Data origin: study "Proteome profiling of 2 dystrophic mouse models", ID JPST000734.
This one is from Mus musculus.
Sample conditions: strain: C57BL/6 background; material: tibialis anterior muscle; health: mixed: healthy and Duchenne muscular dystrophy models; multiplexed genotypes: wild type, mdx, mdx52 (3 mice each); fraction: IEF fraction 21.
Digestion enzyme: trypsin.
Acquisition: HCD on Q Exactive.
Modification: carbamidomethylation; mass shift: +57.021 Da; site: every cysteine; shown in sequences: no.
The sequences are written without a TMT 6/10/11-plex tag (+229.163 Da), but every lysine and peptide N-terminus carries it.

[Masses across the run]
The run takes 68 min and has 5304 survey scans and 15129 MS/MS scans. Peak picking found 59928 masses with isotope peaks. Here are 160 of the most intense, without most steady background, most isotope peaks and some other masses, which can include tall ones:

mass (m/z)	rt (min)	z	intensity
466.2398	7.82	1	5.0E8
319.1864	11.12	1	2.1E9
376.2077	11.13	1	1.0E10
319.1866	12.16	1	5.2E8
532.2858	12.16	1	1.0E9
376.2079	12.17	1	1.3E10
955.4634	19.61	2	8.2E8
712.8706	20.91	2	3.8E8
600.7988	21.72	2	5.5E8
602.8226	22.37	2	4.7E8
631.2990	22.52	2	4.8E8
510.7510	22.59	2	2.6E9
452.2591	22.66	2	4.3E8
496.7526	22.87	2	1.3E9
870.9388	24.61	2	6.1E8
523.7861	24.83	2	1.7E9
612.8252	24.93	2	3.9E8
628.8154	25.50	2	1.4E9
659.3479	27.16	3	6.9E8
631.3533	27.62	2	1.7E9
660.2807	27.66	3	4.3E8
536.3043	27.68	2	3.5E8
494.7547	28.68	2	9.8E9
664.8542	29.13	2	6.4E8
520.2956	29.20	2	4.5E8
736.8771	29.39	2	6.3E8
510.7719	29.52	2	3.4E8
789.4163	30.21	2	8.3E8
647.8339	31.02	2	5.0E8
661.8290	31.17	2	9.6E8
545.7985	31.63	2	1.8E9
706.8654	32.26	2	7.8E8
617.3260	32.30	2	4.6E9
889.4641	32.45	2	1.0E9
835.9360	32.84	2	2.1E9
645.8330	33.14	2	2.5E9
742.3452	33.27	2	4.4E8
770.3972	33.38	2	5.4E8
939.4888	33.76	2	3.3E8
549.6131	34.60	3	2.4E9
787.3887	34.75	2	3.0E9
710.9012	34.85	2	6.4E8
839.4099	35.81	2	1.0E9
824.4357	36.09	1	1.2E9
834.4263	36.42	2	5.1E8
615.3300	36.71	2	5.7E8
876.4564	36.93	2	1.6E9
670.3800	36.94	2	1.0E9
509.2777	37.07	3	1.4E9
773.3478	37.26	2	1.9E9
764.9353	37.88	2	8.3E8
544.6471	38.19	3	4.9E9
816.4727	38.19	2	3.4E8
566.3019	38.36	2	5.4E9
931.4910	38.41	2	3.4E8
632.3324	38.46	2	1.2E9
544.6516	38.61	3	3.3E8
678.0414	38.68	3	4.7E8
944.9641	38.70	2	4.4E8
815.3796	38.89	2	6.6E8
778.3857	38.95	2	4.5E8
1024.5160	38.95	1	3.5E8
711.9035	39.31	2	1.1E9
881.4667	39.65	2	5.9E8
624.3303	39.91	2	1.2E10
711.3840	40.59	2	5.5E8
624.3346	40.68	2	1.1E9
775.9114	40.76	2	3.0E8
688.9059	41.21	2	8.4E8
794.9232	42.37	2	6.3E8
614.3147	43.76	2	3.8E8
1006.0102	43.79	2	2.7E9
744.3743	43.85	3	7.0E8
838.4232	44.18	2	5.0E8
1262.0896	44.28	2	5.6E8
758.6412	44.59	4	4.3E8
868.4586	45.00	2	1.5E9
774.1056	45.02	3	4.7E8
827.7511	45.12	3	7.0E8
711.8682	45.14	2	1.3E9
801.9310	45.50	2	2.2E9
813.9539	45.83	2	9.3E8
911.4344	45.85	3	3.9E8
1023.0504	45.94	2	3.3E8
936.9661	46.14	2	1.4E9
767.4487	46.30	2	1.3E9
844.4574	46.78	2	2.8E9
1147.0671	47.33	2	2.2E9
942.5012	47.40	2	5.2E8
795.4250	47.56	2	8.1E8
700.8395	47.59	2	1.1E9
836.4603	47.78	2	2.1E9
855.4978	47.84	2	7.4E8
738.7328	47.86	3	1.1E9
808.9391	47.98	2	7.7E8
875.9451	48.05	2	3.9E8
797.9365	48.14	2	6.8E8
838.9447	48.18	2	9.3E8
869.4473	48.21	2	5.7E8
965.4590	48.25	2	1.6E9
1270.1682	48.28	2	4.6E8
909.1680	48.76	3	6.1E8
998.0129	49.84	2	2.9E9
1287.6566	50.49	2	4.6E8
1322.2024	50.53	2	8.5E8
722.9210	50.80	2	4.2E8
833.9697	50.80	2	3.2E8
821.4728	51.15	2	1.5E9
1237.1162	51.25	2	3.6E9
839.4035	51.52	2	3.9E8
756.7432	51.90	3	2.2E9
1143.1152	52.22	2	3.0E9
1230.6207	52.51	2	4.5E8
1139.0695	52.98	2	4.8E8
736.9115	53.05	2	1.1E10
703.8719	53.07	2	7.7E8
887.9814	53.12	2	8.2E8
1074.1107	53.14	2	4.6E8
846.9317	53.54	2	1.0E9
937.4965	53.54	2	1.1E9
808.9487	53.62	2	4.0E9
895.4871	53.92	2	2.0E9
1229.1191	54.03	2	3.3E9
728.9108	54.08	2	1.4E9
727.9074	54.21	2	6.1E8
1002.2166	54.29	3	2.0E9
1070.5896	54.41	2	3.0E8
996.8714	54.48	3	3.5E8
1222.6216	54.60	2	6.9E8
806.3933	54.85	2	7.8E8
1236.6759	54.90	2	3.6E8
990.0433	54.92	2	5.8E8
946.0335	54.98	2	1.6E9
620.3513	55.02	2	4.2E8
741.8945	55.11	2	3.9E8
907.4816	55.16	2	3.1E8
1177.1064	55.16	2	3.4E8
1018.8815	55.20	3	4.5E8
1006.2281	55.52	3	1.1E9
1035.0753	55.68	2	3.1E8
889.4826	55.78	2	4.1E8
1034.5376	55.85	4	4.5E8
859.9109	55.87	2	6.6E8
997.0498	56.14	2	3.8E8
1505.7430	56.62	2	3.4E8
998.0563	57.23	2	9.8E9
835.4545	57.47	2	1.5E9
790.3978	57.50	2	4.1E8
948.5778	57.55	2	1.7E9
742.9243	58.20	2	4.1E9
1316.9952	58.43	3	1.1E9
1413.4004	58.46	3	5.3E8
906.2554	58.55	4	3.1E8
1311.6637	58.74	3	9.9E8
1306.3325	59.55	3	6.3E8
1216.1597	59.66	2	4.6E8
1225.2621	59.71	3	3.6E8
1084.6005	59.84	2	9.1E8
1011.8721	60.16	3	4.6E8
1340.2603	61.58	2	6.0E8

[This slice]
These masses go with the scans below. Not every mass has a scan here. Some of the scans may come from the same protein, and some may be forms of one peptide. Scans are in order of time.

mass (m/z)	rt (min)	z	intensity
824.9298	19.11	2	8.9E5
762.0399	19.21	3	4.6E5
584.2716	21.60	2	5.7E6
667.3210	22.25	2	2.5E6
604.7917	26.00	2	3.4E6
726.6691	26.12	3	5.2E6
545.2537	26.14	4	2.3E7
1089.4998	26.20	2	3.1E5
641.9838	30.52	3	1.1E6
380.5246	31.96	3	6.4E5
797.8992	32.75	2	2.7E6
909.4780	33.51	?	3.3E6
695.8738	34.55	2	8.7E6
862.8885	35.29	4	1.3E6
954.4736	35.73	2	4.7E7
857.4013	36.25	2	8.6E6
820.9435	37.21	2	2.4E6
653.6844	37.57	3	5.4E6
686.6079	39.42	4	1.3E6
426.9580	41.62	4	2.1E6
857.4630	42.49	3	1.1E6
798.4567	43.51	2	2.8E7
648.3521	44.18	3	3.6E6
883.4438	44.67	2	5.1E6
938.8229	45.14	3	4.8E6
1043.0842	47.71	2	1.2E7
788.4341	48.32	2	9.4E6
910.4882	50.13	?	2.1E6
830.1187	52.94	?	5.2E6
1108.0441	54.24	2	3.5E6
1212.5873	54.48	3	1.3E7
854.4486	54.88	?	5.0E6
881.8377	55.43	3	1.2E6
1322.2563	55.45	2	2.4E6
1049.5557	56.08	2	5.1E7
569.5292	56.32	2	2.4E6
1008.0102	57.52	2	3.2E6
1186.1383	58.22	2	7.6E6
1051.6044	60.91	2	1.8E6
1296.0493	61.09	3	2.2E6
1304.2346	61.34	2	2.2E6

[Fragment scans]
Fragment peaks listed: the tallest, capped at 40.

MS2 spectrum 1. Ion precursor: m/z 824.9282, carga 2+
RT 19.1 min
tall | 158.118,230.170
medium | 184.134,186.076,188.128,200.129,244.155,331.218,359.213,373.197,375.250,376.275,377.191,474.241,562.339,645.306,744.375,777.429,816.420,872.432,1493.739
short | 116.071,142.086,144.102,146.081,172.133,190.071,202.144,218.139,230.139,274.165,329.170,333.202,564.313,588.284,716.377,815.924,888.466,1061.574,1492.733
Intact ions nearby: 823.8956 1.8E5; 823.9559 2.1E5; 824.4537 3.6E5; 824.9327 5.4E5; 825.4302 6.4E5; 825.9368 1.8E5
Fragment ions:
230.17  intact tag
331.22  a1
359.21  b1
376.28  y1
474.24  b2
562.34  y3
588.28  b3
645.31  b4
716.38  a5
744.38  b5
777.43  y5
815.92  p-18(2+)
816.42  p-17(2+)
872.43  b6
888.47  y6-17
1061.57  y8
Best candidate: EDNGVQSQGEK
Assignment confidence: 99%
From: Sodium channel protein type 4 subunit alpha (Scn4a, Q9ER60)

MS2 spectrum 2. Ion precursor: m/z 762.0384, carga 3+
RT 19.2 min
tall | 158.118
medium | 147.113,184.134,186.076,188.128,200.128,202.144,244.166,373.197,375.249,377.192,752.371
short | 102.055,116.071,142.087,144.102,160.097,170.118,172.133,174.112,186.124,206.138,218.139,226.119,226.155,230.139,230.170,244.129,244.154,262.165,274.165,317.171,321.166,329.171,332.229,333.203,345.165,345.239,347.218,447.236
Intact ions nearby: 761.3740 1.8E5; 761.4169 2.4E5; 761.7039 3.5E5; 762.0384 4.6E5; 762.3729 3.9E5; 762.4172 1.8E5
Fragment ions: no assignments
Best candidate: none found

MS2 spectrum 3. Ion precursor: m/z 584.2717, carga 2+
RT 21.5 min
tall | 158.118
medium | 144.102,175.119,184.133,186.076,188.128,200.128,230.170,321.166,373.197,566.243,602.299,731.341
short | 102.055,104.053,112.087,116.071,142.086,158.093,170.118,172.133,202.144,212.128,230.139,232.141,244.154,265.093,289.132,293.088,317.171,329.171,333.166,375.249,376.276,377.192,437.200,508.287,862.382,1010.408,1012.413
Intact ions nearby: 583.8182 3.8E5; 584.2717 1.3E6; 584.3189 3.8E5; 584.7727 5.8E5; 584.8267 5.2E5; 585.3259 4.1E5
Fragment ions:
102.06  immonium E
104.05  immonium M
112.09  immonium R-17
158.09  y1-17
175.12  y1
230.17  intact tag
289.13  y2-17
437.20  y3
566.24  y4
602.30  b3
731.34  b4
862.38  b5
Best candidate: QEDEMMR
Assignment confidence: 95%
From: Actin-related protein 2/3 complex subunit 3 (Arpc3, Q9JM76)

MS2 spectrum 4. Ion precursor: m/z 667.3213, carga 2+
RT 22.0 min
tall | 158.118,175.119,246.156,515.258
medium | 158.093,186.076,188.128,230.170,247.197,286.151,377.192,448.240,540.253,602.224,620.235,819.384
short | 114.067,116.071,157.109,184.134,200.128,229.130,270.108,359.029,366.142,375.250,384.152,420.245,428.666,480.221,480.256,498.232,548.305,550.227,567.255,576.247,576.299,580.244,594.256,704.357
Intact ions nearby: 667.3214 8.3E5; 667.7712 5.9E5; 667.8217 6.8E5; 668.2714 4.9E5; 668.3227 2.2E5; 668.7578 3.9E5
Fragment ions:
157.11  y1-18
158.09  y1-17
175.12  y1
229.13  y2-17
230.17  intact tag
246.16  y2
270.11  internal DPG
420.25  a1
448.24  b1
498.23  y5-17
515.26  y5
548.31  a2
576.30  b2
704.36  b3
819.38  b4
Best candidate: W(+31.99)QQDPGDAR
Assignment confidence: 90%
From: Alpha-protein kinase 3 (Alpk3, Q924C5)

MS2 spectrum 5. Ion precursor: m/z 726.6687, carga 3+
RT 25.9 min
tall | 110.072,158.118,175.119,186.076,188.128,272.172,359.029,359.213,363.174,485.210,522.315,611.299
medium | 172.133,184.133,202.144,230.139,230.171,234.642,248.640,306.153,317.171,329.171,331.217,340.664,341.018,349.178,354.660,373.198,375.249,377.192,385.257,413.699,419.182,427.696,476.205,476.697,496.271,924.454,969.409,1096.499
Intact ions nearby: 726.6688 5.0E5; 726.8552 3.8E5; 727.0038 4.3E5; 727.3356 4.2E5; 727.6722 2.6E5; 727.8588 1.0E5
Fragment ions:
110.07  immonium H
175.12  y1
230.17  intact tag
248.64  b2(2+)
272.17  y2
306.15  b3(2+)
331.22  a1
354.66  b4-17(2+)
359.21  b1
363.17  b4(2+)
385.26  y3
419.18  b5-17(2+)
427.70  b5(2+)
476.21  b6-18(2+)
476.70  b6-17(2+)
485.21  b6(2+)
496.27  b2
522.32  y4
611.30  b3
924.45  y8
969.41  b6
1096.50  y10
Best candidate: EHDNEDLGDSAEN(+0.98)HLPR
Assignment confidence: 95%
From: Histidine-rich calcium-binding protein (Hrc, Q9WVE4)

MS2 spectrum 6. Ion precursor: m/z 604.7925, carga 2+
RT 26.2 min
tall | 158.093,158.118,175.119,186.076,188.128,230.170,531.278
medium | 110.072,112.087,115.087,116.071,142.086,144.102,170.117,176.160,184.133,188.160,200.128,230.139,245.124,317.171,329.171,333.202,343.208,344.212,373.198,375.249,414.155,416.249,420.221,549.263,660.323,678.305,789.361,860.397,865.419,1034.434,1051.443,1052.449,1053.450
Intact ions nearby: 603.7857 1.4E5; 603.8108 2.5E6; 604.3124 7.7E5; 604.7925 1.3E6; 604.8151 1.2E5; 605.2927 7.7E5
Fragment ions:
112.09  immonium R-17
158.09  y1-17
175.12  y1
230.17  intact tag
245.12  y2-17
416.25  b1
420.22  y4
531.28  b2
549.26  y5
660.32  b3
678.31  y6
789.36  b4
860.40  b5
Best candidate: WDEEASSR
Assignment confidence: 99%
From: 1-phosphatidylinositol 4,5-bisphosphate phosphodiesterase beta-3 (Plcb3, P51432)

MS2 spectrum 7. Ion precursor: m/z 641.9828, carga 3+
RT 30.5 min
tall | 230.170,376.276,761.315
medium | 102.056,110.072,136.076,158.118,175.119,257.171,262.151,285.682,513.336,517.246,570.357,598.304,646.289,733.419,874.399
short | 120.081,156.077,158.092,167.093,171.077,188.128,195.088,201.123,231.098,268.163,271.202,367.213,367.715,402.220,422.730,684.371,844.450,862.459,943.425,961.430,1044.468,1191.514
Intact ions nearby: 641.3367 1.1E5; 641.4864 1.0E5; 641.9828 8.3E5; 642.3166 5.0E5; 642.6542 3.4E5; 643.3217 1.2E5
Fragment ions: no assignments
Best candidate: unidentified

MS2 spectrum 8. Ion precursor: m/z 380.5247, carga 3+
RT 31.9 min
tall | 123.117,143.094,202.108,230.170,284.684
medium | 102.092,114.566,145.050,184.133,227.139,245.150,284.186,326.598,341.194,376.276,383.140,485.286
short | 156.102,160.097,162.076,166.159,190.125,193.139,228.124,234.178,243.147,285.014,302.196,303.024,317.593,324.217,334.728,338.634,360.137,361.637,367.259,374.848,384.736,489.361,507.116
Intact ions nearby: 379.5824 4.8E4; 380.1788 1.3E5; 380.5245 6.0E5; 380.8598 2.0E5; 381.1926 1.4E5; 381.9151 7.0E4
Fragment ions: no assignments
Best candidate: unidentified

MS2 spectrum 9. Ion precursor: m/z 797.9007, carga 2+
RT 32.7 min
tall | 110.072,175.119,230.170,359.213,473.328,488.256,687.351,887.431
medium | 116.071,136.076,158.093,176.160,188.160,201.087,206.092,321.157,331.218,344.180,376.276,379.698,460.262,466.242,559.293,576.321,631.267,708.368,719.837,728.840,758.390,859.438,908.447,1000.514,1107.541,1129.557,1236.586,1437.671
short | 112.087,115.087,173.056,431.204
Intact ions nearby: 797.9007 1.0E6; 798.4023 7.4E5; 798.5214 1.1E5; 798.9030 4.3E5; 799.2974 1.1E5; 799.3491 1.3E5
Fragment ions:
112.09  immonium R-17
136.08  immonium Y
158.09  y1-17
175.12  y1
201.09  internal EA
230.17  intact tag
321.16  y2-17
331.22  a1
359.21  b1
460.26  a2
466.24  y3
488.26  b2
559.29  b3
687.35  b4
708.37  y5
758.39  b5
859.44  a6
887.43  b6
908.45  y7
1000.51  b7
1107.54  y9
1129.56  b8
1236.59  y10
Best candidate: EEAQAEIEQYR
Assignment confidence: 99%
From: V-type proton ATPase subunit G 1 (Atp6v1g1, Q9CR51)

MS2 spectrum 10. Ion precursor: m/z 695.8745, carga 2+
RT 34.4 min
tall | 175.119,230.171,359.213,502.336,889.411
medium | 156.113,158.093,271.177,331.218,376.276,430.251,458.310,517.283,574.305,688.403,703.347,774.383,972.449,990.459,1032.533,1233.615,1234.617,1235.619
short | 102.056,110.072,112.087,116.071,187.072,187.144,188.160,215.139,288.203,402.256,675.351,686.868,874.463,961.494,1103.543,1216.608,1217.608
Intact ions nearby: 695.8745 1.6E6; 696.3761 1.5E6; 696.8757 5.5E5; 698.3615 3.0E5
Fragment ions:
102.06  immonium E
112.09  immonium R-17
158.09  y1-17
175.12  y1
187.07  internal GE
187.14  internal TL-28
215.14  internal TL
230.17  intact tag
271.18  y2-17
288.20  y2
331.22  a1
359.21  b1
402.26  a2
430.25  b2
502.34  y4
517.28  b3
574.31  b4
675.35  a5
686.87  p-18(2+)
688.40  y6
703.35  b5
774.38  b6
874.46  y8
889.41  b7
961.49  y9
972.45  b8-18
990.46  b8
1032.53  y10
1103.54  b9
Best candidate: EASGEADTLLR
Assignment confidence: 99%
From: Alpha-protein kinase 3 (Alpk3, Q924C5)

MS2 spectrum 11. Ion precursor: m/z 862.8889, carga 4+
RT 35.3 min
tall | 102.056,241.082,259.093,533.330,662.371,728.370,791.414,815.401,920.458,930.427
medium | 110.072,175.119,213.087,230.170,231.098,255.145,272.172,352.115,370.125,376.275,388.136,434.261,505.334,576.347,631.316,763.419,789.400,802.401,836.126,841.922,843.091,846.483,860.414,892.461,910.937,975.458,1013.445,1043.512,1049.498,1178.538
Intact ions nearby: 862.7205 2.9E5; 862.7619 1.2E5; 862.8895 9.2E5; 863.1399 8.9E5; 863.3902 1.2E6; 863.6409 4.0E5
Fragment ions:
102.06  immonium E
110.07  immonium H
175.12  y1
213.09  internal ET-18
230.17  intact tag
231.10  internal ET
241.08  internal EE-18
255.15  y2-17
259.09  internal EE
272.17  y2
370.13  internal EEE-18
388.14  internal EEE
434.26  b2
505.33  a3
533.33  b3
631.32  y6
662.37  b4
728.37  y7
763.42  a5
791.41  b5
815.40  y8
892.46  a6
920.46  b6
930.43  y9
1043.51  y10
1049.50  b7
1178.54  b8
Best candidate: FGVEEEEEEEETDSRM(+15.99)PHLDSPGSSQPR
Assignment confidence: 99%
From: Isoform 3 of Nesprin-2 (Syne2, Q6ZWQ0-3) (or a close relative)

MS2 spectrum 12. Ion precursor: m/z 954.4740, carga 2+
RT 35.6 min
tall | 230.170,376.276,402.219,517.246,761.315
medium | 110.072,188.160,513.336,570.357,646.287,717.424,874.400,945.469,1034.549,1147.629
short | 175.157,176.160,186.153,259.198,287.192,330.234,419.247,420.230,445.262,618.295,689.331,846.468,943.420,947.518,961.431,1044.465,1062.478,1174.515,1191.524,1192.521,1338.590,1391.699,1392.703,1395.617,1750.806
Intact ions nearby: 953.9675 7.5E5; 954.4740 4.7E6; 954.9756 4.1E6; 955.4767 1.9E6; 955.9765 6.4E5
Fragment ions:
110.07  immonium H
230.17  intact tag
259.20  a1
287.19  b1
376.28  y1
402.22  b2
513.34  y2
517.25  b3
570.36  y3
618.30  a4
646.29  b4
717.42  y4
761.32  b5
846.47  y5
874.40  b6
943.42  b7-18
945.47  p-18(2+)
947.52  y6
961.43  b7
1034.55  y7
1044.47  b8-18
1062.48  b8
1147.63  y8
1191.52  b9
1192.52  b9 13C
1338.59  b10
1391.70  y10
1392.70  y10 13C
1395.62  b11
Best candidate: GDDEDISTEFGHK
Assignment confidence: 99%
From: Histidine-rich calcium-binding protein (Hrc, Q9WVE4)

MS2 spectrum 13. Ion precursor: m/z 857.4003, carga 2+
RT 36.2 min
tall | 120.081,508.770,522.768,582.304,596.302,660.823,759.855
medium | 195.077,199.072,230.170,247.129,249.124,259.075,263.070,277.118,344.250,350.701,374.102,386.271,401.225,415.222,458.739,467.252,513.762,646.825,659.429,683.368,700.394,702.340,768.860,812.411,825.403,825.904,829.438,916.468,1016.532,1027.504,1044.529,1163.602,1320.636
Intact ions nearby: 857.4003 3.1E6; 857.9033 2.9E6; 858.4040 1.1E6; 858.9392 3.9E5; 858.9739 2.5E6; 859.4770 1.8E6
Fragment ions:
120.08  immonium F
230.17  intact tag
247.13  y2
249.12  internal FE-28
263.07  internal M(+15.99)D
277.12  internal FE
386.27  b1
415.22  b6(2+)
458.74  b7(2+)
513.76  b8-18(2+)
522.77  b8(2+)
596.30  b9(2+)
660.82  b10(2+)
683.37  b5-17
700.39  b5
812.41  b6-17
825.40  p-64(2+)
825.90  p-64(2+) 13C
829.44  b6
916.47  b7
1016.53  a8
1027.50  b8-17
1044.53  b8
1320.64  b10
Best candidate: RAGGEESQFEM(+15.99)DI
Assignment confidence: 99%
From: Eukaryotic translation initiation factor 4E-binding protein 1 (Eif4ebp1, Q60876)

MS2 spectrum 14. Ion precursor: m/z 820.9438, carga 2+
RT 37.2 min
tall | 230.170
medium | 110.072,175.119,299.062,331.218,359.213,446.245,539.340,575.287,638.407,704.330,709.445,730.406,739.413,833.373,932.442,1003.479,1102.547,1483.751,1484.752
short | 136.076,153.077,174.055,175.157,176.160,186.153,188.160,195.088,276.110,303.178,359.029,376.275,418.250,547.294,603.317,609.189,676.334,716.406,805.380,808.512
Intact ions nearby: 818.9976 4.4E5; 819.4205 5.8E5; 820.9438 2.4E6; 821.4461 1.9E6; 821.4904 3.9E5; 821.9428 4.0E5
Fragment ions:
136.08  immonium Y
230.17  intact tag
331.22  a1
359.21  b1
418.25  a2
446.25  b2
539.34  y2
547.29  a3
575.29  b3
638.41  y3
676.33  a4
704.33  b4
709.45  y4
730.41  b9(2+)
805.38  a5
808.51  y5
833.37  b5
932.44  b6
1003.48  b7
1102.55  b8
Best candidate: ESEEEVAVKY
Assignment confidence: 99%
From: Histidine-rich calcium-binding protein (Hrc, Q9WVE4)

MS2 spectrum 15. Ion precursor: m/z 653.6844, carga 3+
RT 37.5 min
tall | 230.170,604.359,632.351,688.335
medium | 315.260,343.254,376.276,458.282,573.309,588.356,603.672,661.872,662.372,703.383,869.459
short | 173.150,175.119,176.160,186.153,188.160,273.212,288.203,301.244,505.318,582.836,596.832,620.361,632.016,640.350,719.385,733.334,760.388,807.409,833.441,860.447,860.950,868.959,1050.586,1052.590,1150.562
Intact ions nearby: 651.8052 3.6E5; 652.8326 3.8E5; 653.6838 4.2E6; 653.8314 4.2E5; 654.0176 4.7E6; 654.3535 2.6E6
Fragment ions:
230.17  intact tag
315.26  a1
343.25  b1
376.28  y1
458.28  b2
505.32  y2
573.31  b3
588.36  y3-64
596.83  b6(2+)
620.36  internal DFK
632.35  p-64(3+)
688.34  b4
703.38  y4-64
Best candidate: LDDDFKDM(+15.99)EK
Assignment confidence: 99%
From: Endophilin-A2 (Sh3gl1, Q62419)

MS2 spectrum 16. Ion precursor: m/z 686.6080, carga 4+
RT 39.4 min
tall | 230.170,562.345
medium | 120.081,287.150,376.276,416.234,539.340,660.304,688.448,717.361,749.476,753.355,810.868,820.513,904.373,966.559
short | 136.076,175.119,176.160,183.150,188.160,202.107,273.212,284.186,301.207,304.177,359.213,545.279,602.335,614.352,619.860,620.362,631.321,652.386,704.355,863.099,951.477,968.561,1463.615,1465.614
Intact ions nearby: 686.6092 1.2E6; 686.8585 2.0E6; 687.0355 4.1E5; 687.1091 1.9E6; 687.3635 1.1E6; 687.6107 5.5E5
Fragment ions:
120.08  immonium F
136.08  immonium Y
230.17  intact tag
273.21  a1
301.21  b1
304.18  internal FR
376.28  y1
416.23  b2
539.34  y2
545.28  b3
562.35  y7(2+)
602.34  internal EDK
619.86  y8(2+)
620.36  y8(2+) 13C
631.32  b7(2+)
660.30  b4
717.36  internal DEDK
749.48  y4
753.36  b9(2+)
810.87  b10(2+)
820.51  y5
904.37  b6
Best candidate: ADEDEDKEDDFRAPLYK
Assignment confidence: 99%
From: Palmitoyltransferase ZDHHC8 (Zdhhc8, Q5Y5T5)

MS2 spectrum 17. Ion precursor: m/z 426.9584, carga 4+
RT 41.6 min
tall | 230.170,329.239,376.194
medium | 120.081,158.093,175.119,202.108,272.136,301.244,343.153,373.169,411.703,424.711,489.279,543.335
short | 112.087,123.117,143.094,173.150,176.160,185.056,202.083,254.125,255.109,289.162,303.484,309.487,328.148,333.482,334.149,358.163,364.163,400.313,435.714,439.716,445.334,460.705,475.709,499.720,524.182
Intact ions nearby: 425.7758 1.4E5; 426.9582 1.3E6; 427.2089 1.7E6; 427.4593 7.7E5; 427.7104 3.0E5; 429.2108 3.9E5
Fragment ions:
112.09  immonium R-17
120.08  immonium F
158.09  y1-17
175.12  y1
202.08  internal SN
230.17  intact tag
272.14  y2-17
289.16  y2
301.24  a1
329.24  b1
376.19  y3
400.31  a2
489.28  y4
543.34  b3
Best candidate: VVDSGASDFAISNR + a calcium ion in place of two protons (+37.947 Da) (site open)
Assignment confidence: 40%
From: Alpha-mannosidase 2x (Man2a2, Q8BRK9), if the peptide is right

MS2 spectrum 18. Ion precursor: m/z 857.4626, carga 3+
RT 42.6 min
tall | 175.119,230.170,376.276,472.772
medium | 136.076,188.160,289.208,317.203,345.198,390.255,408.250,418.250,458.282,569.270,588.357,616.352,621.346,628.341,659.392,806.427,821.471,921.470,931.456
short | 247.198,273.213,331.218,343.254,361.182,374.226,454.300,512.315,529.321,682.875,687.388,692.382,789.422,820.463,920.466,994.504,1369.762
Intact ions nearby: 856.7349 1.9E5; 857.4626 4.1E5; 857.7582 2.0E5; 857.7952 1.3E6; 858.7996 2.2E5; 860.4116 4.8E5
Fragment ions:
230.17  intact tag
289.21  a1
317.20  b1
376.28  y1
390.26  a2
408.25  y5(2+)
418.25  b2
472.77  y6(2+)
588.36  y3
616.35  b4
659.39  y4
687.39  b5
820.46  y13(2+)
931.46  b7
Best candidate: STPTAEDVTAPLVDERAPDK
Assignment confidence: 99%
From: Microtubule-associated protein tau (Mapt, P10637)

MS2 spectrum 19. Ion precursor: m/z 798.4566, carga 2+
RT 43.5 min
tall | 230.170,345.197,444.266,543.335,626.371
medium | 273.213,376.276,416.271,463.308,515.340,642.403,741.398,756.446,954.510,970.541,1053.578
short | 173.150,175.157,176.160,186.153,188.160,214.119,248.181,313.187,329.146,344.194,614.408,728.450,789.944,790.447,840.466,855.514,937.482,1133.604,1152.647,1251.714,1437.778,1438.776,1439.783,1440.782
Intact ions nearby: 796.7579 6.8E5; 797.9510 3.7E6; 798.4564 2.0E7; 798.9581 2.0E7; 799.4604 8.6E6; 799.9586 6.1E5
Fragment ions:
214.12  internal VN
230.17  intact tag
313.19  internal VVN
329.15  internal NVD
345.20  b1
376.28  y1
416.27  a2
444.27  b2
463.31  y2
515.34  a3
543.34  b3
614.41  a4
626.37  y3
642.40  b4
728.45  a5
741.40  y4
756.45  b5
789.94  p-17(2+)
790.45  p-17(2+) 13C
840.47  y5
855.51  b6
937.48  y6-17
954.51  y6
970.54  b7
1053.58  y7
1133.60  b8
1152.65  y8
1251.71  y9
Best candidate: DVVVNVDYSK
Assignment confidence: 99%
From: Solute carrier family 12 member 2 (Slc12a2, P55012)

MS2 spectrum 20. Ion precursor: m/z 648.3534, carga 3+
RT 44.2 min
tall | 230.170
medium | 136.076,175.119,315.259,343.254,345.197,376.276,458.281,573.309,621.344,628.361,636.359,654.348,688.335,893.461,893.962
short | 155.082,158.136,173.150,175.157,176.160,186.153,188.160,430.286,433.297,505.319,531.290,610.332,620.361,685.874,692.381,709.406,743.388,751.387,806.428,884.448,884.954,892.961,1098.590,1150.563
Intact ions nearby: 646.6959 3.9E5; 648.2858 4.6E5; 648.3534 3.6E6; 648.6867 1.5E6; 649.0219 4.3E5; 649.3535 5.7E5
Relative to scan 15, this peptide measures about 15.99 Da lighter. Shared peaks include that scan's b1, b2, b3, b4, y1 and y2.
Fragment ions:
230.17  intact tag
315.26  a1
343.25  b1
376.28  y1
430.29  a2
458.28  b2
505.32  y2
573.31  b3
620.36  internal DFK
628.36  y6(2+)
636.36  y3
654.35  b7(2+)
685.87  y7(2+)
688.34  b4
743.39  y8(2+)
751.39  y4
Best candidate: LDDDFKDMEK
Assignment confidence: 99%
From: Endophilin-A2 (Sh3gl1, Q62419)

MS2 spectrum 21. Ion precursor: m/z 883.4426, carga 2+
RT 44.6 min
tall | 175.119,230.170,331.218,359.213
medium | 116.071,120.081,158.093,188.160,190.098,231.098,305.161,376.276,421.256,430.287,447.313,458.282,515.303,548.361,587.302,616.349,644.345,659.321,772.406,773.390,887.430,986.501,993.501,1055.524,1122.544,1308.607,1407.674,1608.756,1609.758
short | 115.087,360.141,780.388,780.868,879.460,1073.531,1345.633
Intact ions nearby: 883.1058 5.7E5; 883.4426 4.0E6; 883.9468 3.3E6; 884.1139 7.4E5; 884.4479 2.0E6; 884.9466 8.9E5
Fragment ions:
120.08  immonium F
158.09  y1-17
175.12  y1
230.17  intact tag
231.10  internal SE(+14.02)
305.16  y2-17
331.22  a1
359.21  b1
360.14  internal SE(+14.02)E
421.26  y3
430.29  a2
458.28  b2
515.30  b3
616.35  a4
644.35  b4
773.39  b5
780.39  y6
879.46  y7
887.43  b6
986.50  b7
993.50  y8
1055.52  b8-18
1073.53  b8
1122.54  y9
1308.61  y11
1345.63  b10
1407.67  y12
Best candidate: EVGEENVSE(+14.02)EVFR
Assignment confidence: 45%
Not ruled out: EVGEENVSEE(+14.02)VFR (45%)
The fragments leave the site open.
From: Histidine-rich calcium-binding protein (Hrc, Q9WVE4)

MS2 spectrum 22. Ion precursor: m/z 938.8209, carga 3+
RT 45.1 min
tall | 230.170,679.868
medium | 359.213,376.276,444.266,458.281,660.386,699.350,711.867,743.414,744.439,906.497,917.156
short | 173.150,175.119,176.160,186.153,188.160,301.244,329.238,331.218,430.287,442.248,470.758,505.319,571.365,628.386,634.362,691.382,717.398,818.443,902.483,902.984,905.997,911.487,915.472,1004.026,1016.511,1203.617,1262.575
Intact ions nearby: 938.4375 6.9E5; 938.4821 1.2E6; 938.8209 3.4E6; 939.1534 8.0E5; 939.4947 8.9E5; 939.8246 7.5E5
Fragment ions:
230.17  intact tag
331.22  a1
359.21  b1
376.28  y1
430.29  a2
458.28  b2
505.32  y2
571.37  b3
628.39  b4
634.36  y3
717.40  y4-64
743.41  b5
818.44  y5-64
902.48  b13(2+)
902.98  b13(2+) 13C
917.16  p-64(3+)
1016.51  b8
1262.58  b10
Best candidate: EVLGDSGEMDALKQTM(+15.99)EEK isolated at M+1
Assignment confidence: 85%
Not ruled out: EVLGDSGEMDALKQ(+0.98)TM(+15.99)EEK (10%)
The 1 Da shift has two readings: isotope or deamidation.
From: Sodium channel protein type 4 subunit alpha (Scn4a, Q9ER60)

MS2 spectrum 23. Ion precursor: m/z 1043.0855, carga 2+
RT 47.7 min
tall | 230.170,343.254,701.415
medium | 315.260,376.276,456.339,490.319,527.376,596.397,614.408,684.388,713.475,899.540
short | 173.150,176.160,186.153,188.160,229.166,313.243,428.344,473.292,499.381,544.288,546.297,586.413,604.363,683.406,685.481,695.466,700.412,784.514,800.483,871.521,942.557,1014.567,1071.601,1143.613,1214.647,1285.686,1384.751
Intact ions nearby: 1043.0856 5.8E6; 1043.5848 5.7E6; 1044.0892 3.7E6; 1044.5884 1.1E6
Fragment ions:
230.17  intact tag
315.26  a1
343.25  b1
376.28  y1
428.34  a2
456.34  b2
473.29  y2-17
490.32  y2
499.38  a3
527.38  b3
586.41  a4
596.40  b4-18
604.36  y3
614.41  b4
683.41  y4-18
684.39  y4-17
685.48  a5
695.47  b5-18
701.42  y4
713.48  b5
784.51  b6
800.48  y5
871.52  y6
899.54  b7
942.56  y7
1014.57  b8
1071.60  y8
1143.61  b9
1214.65  b10
1285.69  b11
1384.75  b12
Best candidate: LIASVADDEAAVPNNK
Assignment confidence: 99%
From: L-lactate dehydrogenase B chain (Ldhb, P16125)

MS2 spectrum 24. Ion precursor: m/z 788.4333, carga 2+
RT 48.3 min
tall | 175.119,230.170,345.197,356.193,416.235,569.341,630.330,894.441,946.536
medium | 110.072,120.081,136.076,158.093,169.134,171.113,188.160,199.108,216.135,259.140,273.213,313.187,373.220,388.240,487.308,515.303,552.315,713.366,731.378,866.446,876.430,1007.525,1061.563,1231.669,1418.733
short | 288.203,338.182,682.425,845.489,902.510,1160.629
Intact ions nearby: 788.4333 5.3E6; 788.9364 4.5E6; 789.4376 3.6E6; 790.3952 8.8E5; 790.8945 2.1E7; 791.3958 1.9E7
Fragment ions:
136.08  immonium Y
158.09  y1-17
171.11  internal AV
175.12  y1
199.11  internal PT
230.17  intact tag
259.14  y2-17
345.20  b1
356.19  y3-17
373.22  y3
388.24  a2
416.24  b2
487.31  a3
515.30  b3
552.32  y5-17
569.34  y5
630.33  b4
682.43  y6
713.37  b5-18
731.38  b5
845.49  y7
866.45  a6
876.43  b6-18
894.44  b6
946.54  y8
1007.53  b7
1061.56  y9
1160.63  y10
1231.67  y11
Best candidate: DAVDTYIPVPTR
Assignment confidence: 99%
From: Elongation factor Tu, mitochondrial (Tufm, Q8BFR5)

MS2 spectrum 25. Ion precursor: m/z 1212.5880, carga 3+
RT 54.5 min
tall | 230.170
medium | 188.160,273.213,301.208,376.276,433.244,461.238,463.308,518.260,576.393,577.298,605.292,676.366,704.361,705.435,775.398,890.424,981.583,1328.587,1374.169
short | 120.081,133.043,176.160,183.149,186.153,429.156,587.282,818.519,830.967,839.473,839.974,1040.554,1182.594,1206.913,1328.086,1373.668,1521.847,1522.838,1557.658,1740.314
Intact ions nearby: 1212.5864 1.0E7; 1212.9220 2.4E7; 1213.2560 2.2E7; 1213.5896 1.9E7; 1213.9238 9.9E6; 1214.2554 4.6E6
Fragment ions:
120.08  immonium F
133.04  immonium C(cam)
230.17  intact tag
273.21  a1
301.21  b1
376.28  y1
433.24  a2
461.24  b2
463.31  y2
518.26  b3
576.39  y3
577.30  a4
587.28  b4-18
605.29  b4
676.37  a5
704.36  b5
705.44  y4
775.40  b6
818.52  y5
830.97  y13-17(2+)
839.47  y13(2+)
839.97  y13(2+) 13C
890.42  b7
981.58  y6
1040.55  y16(2+)
1206.91  p-17(3+)
1328.09  b22(2+)
1328.59  b22(2+) 13C
1373.67  y21(2+)
1374.17  y21(2+) 13C
1521.85  y12
1522.84  y12 13C
Best candidate: ACGSVADCTFEELCERPLGASDYLELSK
Assignment confidence: 99%
From: AFG1-like ATPase (Afg1l, Q3V384)

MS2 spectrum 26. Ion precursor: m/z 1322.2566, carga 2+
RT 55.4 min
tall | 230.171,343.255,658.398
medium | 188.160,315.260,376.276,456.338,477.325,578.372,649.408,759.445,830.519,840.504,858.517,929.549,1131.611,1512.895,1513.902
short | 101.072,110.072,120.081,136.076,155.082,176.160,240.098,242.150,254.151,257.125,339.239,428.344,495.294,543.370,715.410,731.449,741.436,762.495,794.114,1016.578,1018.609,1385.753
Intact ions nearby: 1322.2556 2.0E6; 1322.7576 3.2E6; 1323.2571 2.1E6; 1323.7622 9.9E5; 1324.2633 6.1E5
Fragment ions:
101.07  immonium Q
155.08  internal PG
230.17  intact tag
242.15  internal LQ
254.15  internal PGV
257.13  internal QQ
315.26  a1
343.26  b1
376.28  y1
428.34  a2
456.34  b2
477.33  y2
495.29  internal PGVLQ
543.37  b3
578.37  y3
649.41  y4
658.40  b4
731.45  a5
741.44  b5-18
759.45  b5
762.50  y5
830.52  a6
840.50  b6-18
858.52  b6
929.55  b7
1016.58  b8
1018.61  y7
1131.61  b9
1512.90  y12
1513.90  y12 13C
Best candidate: LLSDTVASDPGVLQQQLATTK
Assignment confidence: 99%
From: Microtubule-actin cross-linking factor 1, isoforms 1/2/3/4 (Macf1, Q9QXZ0)

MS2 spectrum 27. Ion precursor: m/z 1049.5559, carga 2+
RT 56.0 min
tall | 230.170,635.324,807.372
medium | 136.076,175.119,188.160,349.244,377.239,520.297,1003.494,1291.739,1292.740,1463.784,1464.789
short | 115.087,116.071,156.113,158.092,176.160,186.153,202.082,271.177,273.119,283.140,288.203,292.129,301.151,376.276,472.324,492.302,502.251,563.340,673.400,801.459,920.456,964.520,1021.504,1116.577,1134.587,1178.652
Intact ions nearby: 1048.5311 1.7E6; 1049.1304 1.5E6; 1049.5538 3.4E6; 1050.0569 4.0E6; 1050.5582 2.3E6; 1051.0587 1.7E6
Fragment ions:
136.08  immonium Y
158.09  y1-17
175.12  y1
202.08  internal SN
230.17  intact tag
271.18  y2-17
273.12  internal SNA
288.20  y2
292.13  internal YQ
349.24  a1
377.24  b1
472.32  y4
492.30  a2
520.30  b2
635.32  b3
673.40  y6
801.46  y7
807.37  b5
920.46  b6
964.52  y8
1003.49  b7-18
1021.50  b7
1116.58  b8-18
1134.59  b8
1178.65  y10
1291.74  y11
1292.74  y11 13C
1463.78  y13
1464.79  y13 13C
Best candidate: FE(+14.02)DGDLTLYQSNAILR
Assignment confidence: 90%
From: Glutathione S-transferase P 1 (Gstp1, P19157) (or a close relative)

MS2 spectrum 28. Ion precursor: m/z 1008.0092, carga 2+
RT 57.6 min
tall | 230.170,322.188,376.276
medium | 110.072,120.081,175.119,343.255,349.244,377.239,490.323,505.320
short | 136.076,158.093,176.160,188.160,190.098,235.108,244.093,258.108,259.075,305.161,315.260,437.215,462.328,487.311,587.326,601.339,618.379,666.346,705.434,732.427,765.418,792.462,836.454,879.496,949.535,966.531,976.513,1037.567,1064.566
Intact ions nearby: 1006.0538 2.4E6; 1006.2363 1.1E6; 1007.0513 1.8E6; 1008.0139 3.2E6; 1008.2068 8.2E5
Fragment ions:
120.08  immonium F
158.09  y1-17
175.12  y1
230.17  intact tag
305.16  y2-17
322.19  y2
349.24  a1
377.24  b1
437.22  y3
462.33  a2
490.32  b2
618.38  b3
732.43  b4
Best candidate: FIQNM(+15.99)IQETLDDFR
Assignment confidence: 99%
From: Protein NEDD1 (Nedd1, P33215)

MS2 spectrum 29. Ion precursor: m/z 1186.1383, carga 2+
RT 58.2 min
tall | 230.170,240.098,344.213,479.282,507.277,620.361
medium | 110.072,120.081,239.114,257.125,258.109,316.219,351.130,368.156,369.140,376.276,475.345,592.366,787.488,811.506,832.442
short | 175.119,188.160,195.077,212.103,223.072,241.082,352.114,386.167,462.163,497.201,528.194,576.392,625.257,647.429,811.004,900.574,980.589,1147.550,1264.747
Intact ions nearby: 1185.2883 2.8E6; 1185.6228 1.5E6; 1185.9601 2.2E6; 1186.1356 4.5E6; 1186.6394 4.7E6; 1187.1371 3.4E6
Fragment ions:
120.08  immonium F
230.17  intact tag
316.22  a1
344.21  b1
376.28  y1
475.35  y2
479.28  a2
507.28  b2
528.19  internal PDEAD
576.39  y3
592.37  a3
620.36  b3
647.43  y4
787.49  y6-64
832.44  b5
900.57  y7-64
1147.55  b8
Best candidate: NYIPDEADFLLGM(+15.99)ATVK
Assignment confidence: 99%
From: Caspase-8 (Casp8, O89110)

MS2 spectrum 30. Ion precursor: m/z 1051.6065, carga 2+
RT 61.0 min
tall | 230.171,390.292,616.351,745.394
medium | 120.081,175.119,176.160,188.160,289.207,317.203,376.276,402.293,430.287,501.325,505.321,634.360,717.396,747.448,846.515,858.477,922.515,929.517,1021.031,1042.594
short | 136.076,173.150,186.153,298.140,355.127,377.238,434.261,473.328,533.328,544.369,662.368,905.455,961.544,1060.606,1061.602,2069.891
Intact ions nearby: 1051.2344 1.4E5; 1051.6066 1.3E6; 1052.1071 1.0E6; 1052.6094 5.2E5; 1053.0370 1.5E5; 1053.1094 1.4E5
Fragment ions: no assignments
Best candidate: no confident match

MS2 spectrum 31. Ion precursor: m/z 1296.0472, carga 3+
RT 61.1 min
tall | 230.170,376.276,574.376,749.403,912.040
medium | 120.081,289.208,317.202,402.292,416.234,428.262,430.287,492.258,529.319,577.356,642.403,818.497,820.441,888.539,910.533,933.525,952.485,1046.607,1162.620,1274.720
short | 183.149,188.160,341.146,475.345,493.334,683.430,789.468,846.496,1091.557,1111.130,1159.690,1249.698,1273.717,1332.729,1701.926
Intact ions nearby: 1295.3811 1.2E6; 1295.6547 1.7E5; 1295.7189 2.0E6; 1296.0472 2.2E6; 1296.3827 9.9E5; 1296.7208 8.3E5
Fragment ions:
120.08  immonium F
230.17  intact tag
289.21  a1
317.20  b1
341.15  internal PQD
402.29  a2
428.26  y4-64
430.29  b2
492.26  y4
577.36  b3
683.43  internal PLDK
749.40  b5
820.44  b6
846.50  internal PLDKY
933.53  b7
952.49  y9-64
1046.61  b8
1159.69  b9
1162.62  y11-64
1274.72  b10
1332.73  y13-64
Best candidate: SIFGDALLIDPLDKYPLSAGIPLPSPQDLM(+15.99)GR isolated at M+2
Assignment confidence: 65%
Not ruled out: SIFGDALLIDPLDKYPLSAGIPLPSPQ(+0.98)DLM(+15.99)GR isolated at M+1 (25%)
The 1 Da shift has two readings: isotope or deamidation.
From: 1-phosphatidylinositol 4,5-bisphosphate phosphodiesterase beta-3 (Plcb3, P51432)

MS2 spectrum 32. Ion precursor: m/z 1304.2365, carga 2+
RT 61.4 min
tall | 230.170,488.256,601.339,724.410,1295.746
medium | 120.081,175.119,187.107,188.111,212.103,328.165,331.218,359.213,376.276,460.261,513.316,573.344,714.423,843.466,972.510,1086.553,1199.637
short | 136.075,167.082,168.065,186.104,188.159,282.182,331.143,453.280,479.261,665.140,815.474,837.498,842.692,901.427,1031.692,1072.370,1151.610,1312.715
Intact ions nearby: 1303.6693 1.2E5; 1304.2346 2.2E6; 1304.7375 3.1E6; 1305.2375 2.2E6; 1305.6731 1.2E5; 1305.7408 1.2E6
Fragment ions:
120.08  immonium F
175.12  y1
212.10  internal PN
230.17  intact tag
282.18  internal PLA
331.22  a1
359.21  b1
460.26  a2
488.26  b2
513.32  y5
573.34  a3
601.34  b3
714.42  b4
724.41  y7
815.47  a5
837.50  y8
843.47  b5
972.51  b6
1086.55  b7
1199.64  b8
1295.75  y12
1312.72  b9
Best candidate: EEILEENLLPFTIIPNPLAGR
Assignment confidence: 99%
From: Histidine-rich calcium-binding protein (Hrc, Q9WVE4)

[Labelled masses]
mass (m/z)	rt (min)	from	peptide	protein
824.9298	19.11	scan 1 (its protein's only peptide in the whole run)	EDNGVQSQGEK	Scn4a (rests on one peptide)
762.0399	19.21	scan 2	unknown	-
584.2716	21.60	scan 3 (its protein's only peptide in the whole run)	QEDEMMR	Arpc3 (rests on one peptide)
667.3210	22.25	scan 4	W(+31.99)QQDPGDAR	Alpk3
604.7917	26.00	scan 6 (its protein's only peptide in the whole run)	WDEEASSR	Plcb3 (rests on one peptide)
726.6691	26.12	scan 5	EHDNEDLGDSAEN(+0.98)HLPR	Hrc
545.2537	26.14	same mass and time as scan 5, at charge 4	EHDNEDLGDSAEN(+0.98)HLPR	Hrc
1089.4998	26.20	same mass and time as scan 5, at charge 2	EHDNEDLGDSAEN(+0.98)HLPR	Hrc
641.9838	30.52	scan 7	unknown	-
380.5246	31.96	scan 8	unknown	-
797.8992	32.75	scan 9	EEAQAEIEQYR	Atp6v1g1
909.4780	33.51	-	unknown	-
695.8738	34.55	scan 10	EASGEADTLLR	Alpk3
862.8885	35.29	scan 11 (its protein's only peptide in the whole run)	FGVEEEEEEEETDSRM(+15.99)PHLDSPGSSQPR	Syne2 (or a close relative) (rests on one peptide)
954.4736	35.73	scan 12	GDDEDISTEFGHK	Hrc
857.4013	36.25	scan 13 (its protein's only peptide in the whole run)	RAGGEESQFEM(+15.99)DI	Eif4ebp1 (rests on one peptide)
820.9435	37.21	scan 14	ESEEEVAVKY	Hrc
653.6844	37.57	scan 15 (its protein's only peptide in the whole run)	LDDDFKDM(+15.99)EK	Sh3gl1 (rests on one peptide)
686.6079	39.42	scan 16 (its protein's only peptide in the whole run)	ADEDEDKEDDFRAPLYK	Zdhhc8 (rests on one peptide)
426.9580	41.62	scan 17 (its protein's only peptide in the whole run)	VVDSGASDFAISNR with a calcium ion in place of two protons (+37.947 Da) (unlocalised) (only a guess)	Man2a2, if the peptide is right (rests on one peptide)
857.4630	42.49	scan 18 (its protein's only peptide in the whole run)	STPTAEDVTAPLVDERAPDK	Mapt (rests on one peptide)
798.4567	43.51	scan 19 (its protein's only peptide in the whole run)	DVVVNVDYSK	Slc12a2 (rests on one peptide)
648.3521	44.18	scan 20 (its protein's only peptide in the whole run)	LDDDFKDMEK	Sh3gl1 (rests on one peptide)
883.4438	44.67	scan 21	EVGEENVSE(+14.02)EVFR (site uncertain)	Hrc
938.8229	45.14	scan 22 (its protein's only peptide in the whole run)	EVLGDSGEMDALKQTM(+15.99)EEK isolated at M+1	Scn4a (rests on one peptide)
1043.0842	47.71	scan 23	LIASVADDEAAVPNNK	Ldhb
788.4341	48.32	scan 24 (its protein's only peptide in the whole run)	DAVDTYIPVPTR	Tufm (rests on one peptide)
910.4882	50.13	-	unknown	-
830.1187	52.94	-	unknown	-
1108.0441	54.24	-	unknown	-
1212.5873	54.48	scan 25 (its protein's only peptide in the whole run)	ACGSVADCTFEELCERPLGASDYLELSK	Afg1l (rests on one peptide)
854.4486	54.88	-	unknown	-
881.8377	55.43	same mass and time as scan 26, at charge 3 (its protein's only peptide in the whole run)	LLSDTVASDPGVLQQQLATTK	Macf1 (rests on one peptide)
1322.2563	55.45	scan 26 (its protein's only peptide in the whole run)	LLSDTVASDPGVLQQQLATTK	Macf1 (rests on one peptide)
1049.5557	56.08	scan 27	FE(+14.02)DGDLTLYQSNAILR	Gstp1 (or a close relative)
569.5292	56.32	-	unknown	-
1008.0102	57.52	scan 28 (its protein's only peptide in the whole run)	FIQNM(+15.99)IQETLDDFR	Nedd1 (rests on one peptide)
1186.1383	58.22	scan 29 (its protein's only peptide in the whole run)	NYIPDEADFLLGM(+15.99)ATVK	Casp8 (rests on one peptide)
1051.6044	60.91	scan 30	unknown	-
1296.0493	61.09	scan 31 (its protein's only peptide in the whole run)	SIFGDALLIDPLDKYPLSAGIPLPSPQDLM(+15.99)GR isolated at M+2 (uncertain)	Plcb3 (rests on one peptide)
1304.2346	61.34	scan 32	EEILEENLLPFTIIPNPLAGR	Hrc

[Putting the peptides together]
- Scans 1 and 22: 2 peptides of Sodium channel protein type 4 subunit alpha (Scn4a, Q9ER60). These scans cover residues 1680-1698 and 1779-1789 of its 1841 residues.
- Scans 4 and 10: 2 peptides of Alpha-protein kinase 3 (Alpk3, Q924C5). These scans cover residues 205-215 and 703-711 of its 1680 residues.
- Scans 5, 12, 14, 21 and 32: 5 peptides of Histidine-rich calcium-binding protein (Hrc, Q9WVE4). These scans cover residues 97-109, 120-136, 420-429, 468-480 and 613-633 of its 738 residues.
- Scans 6 and 31: 2 peptides of 1-phosphatidylinositol 4,5-bisphosphate phosphodiesterase beta-3 (Plcb3, P51432). These scans cover residues 31-38 and 431-462 of its 1234 residues.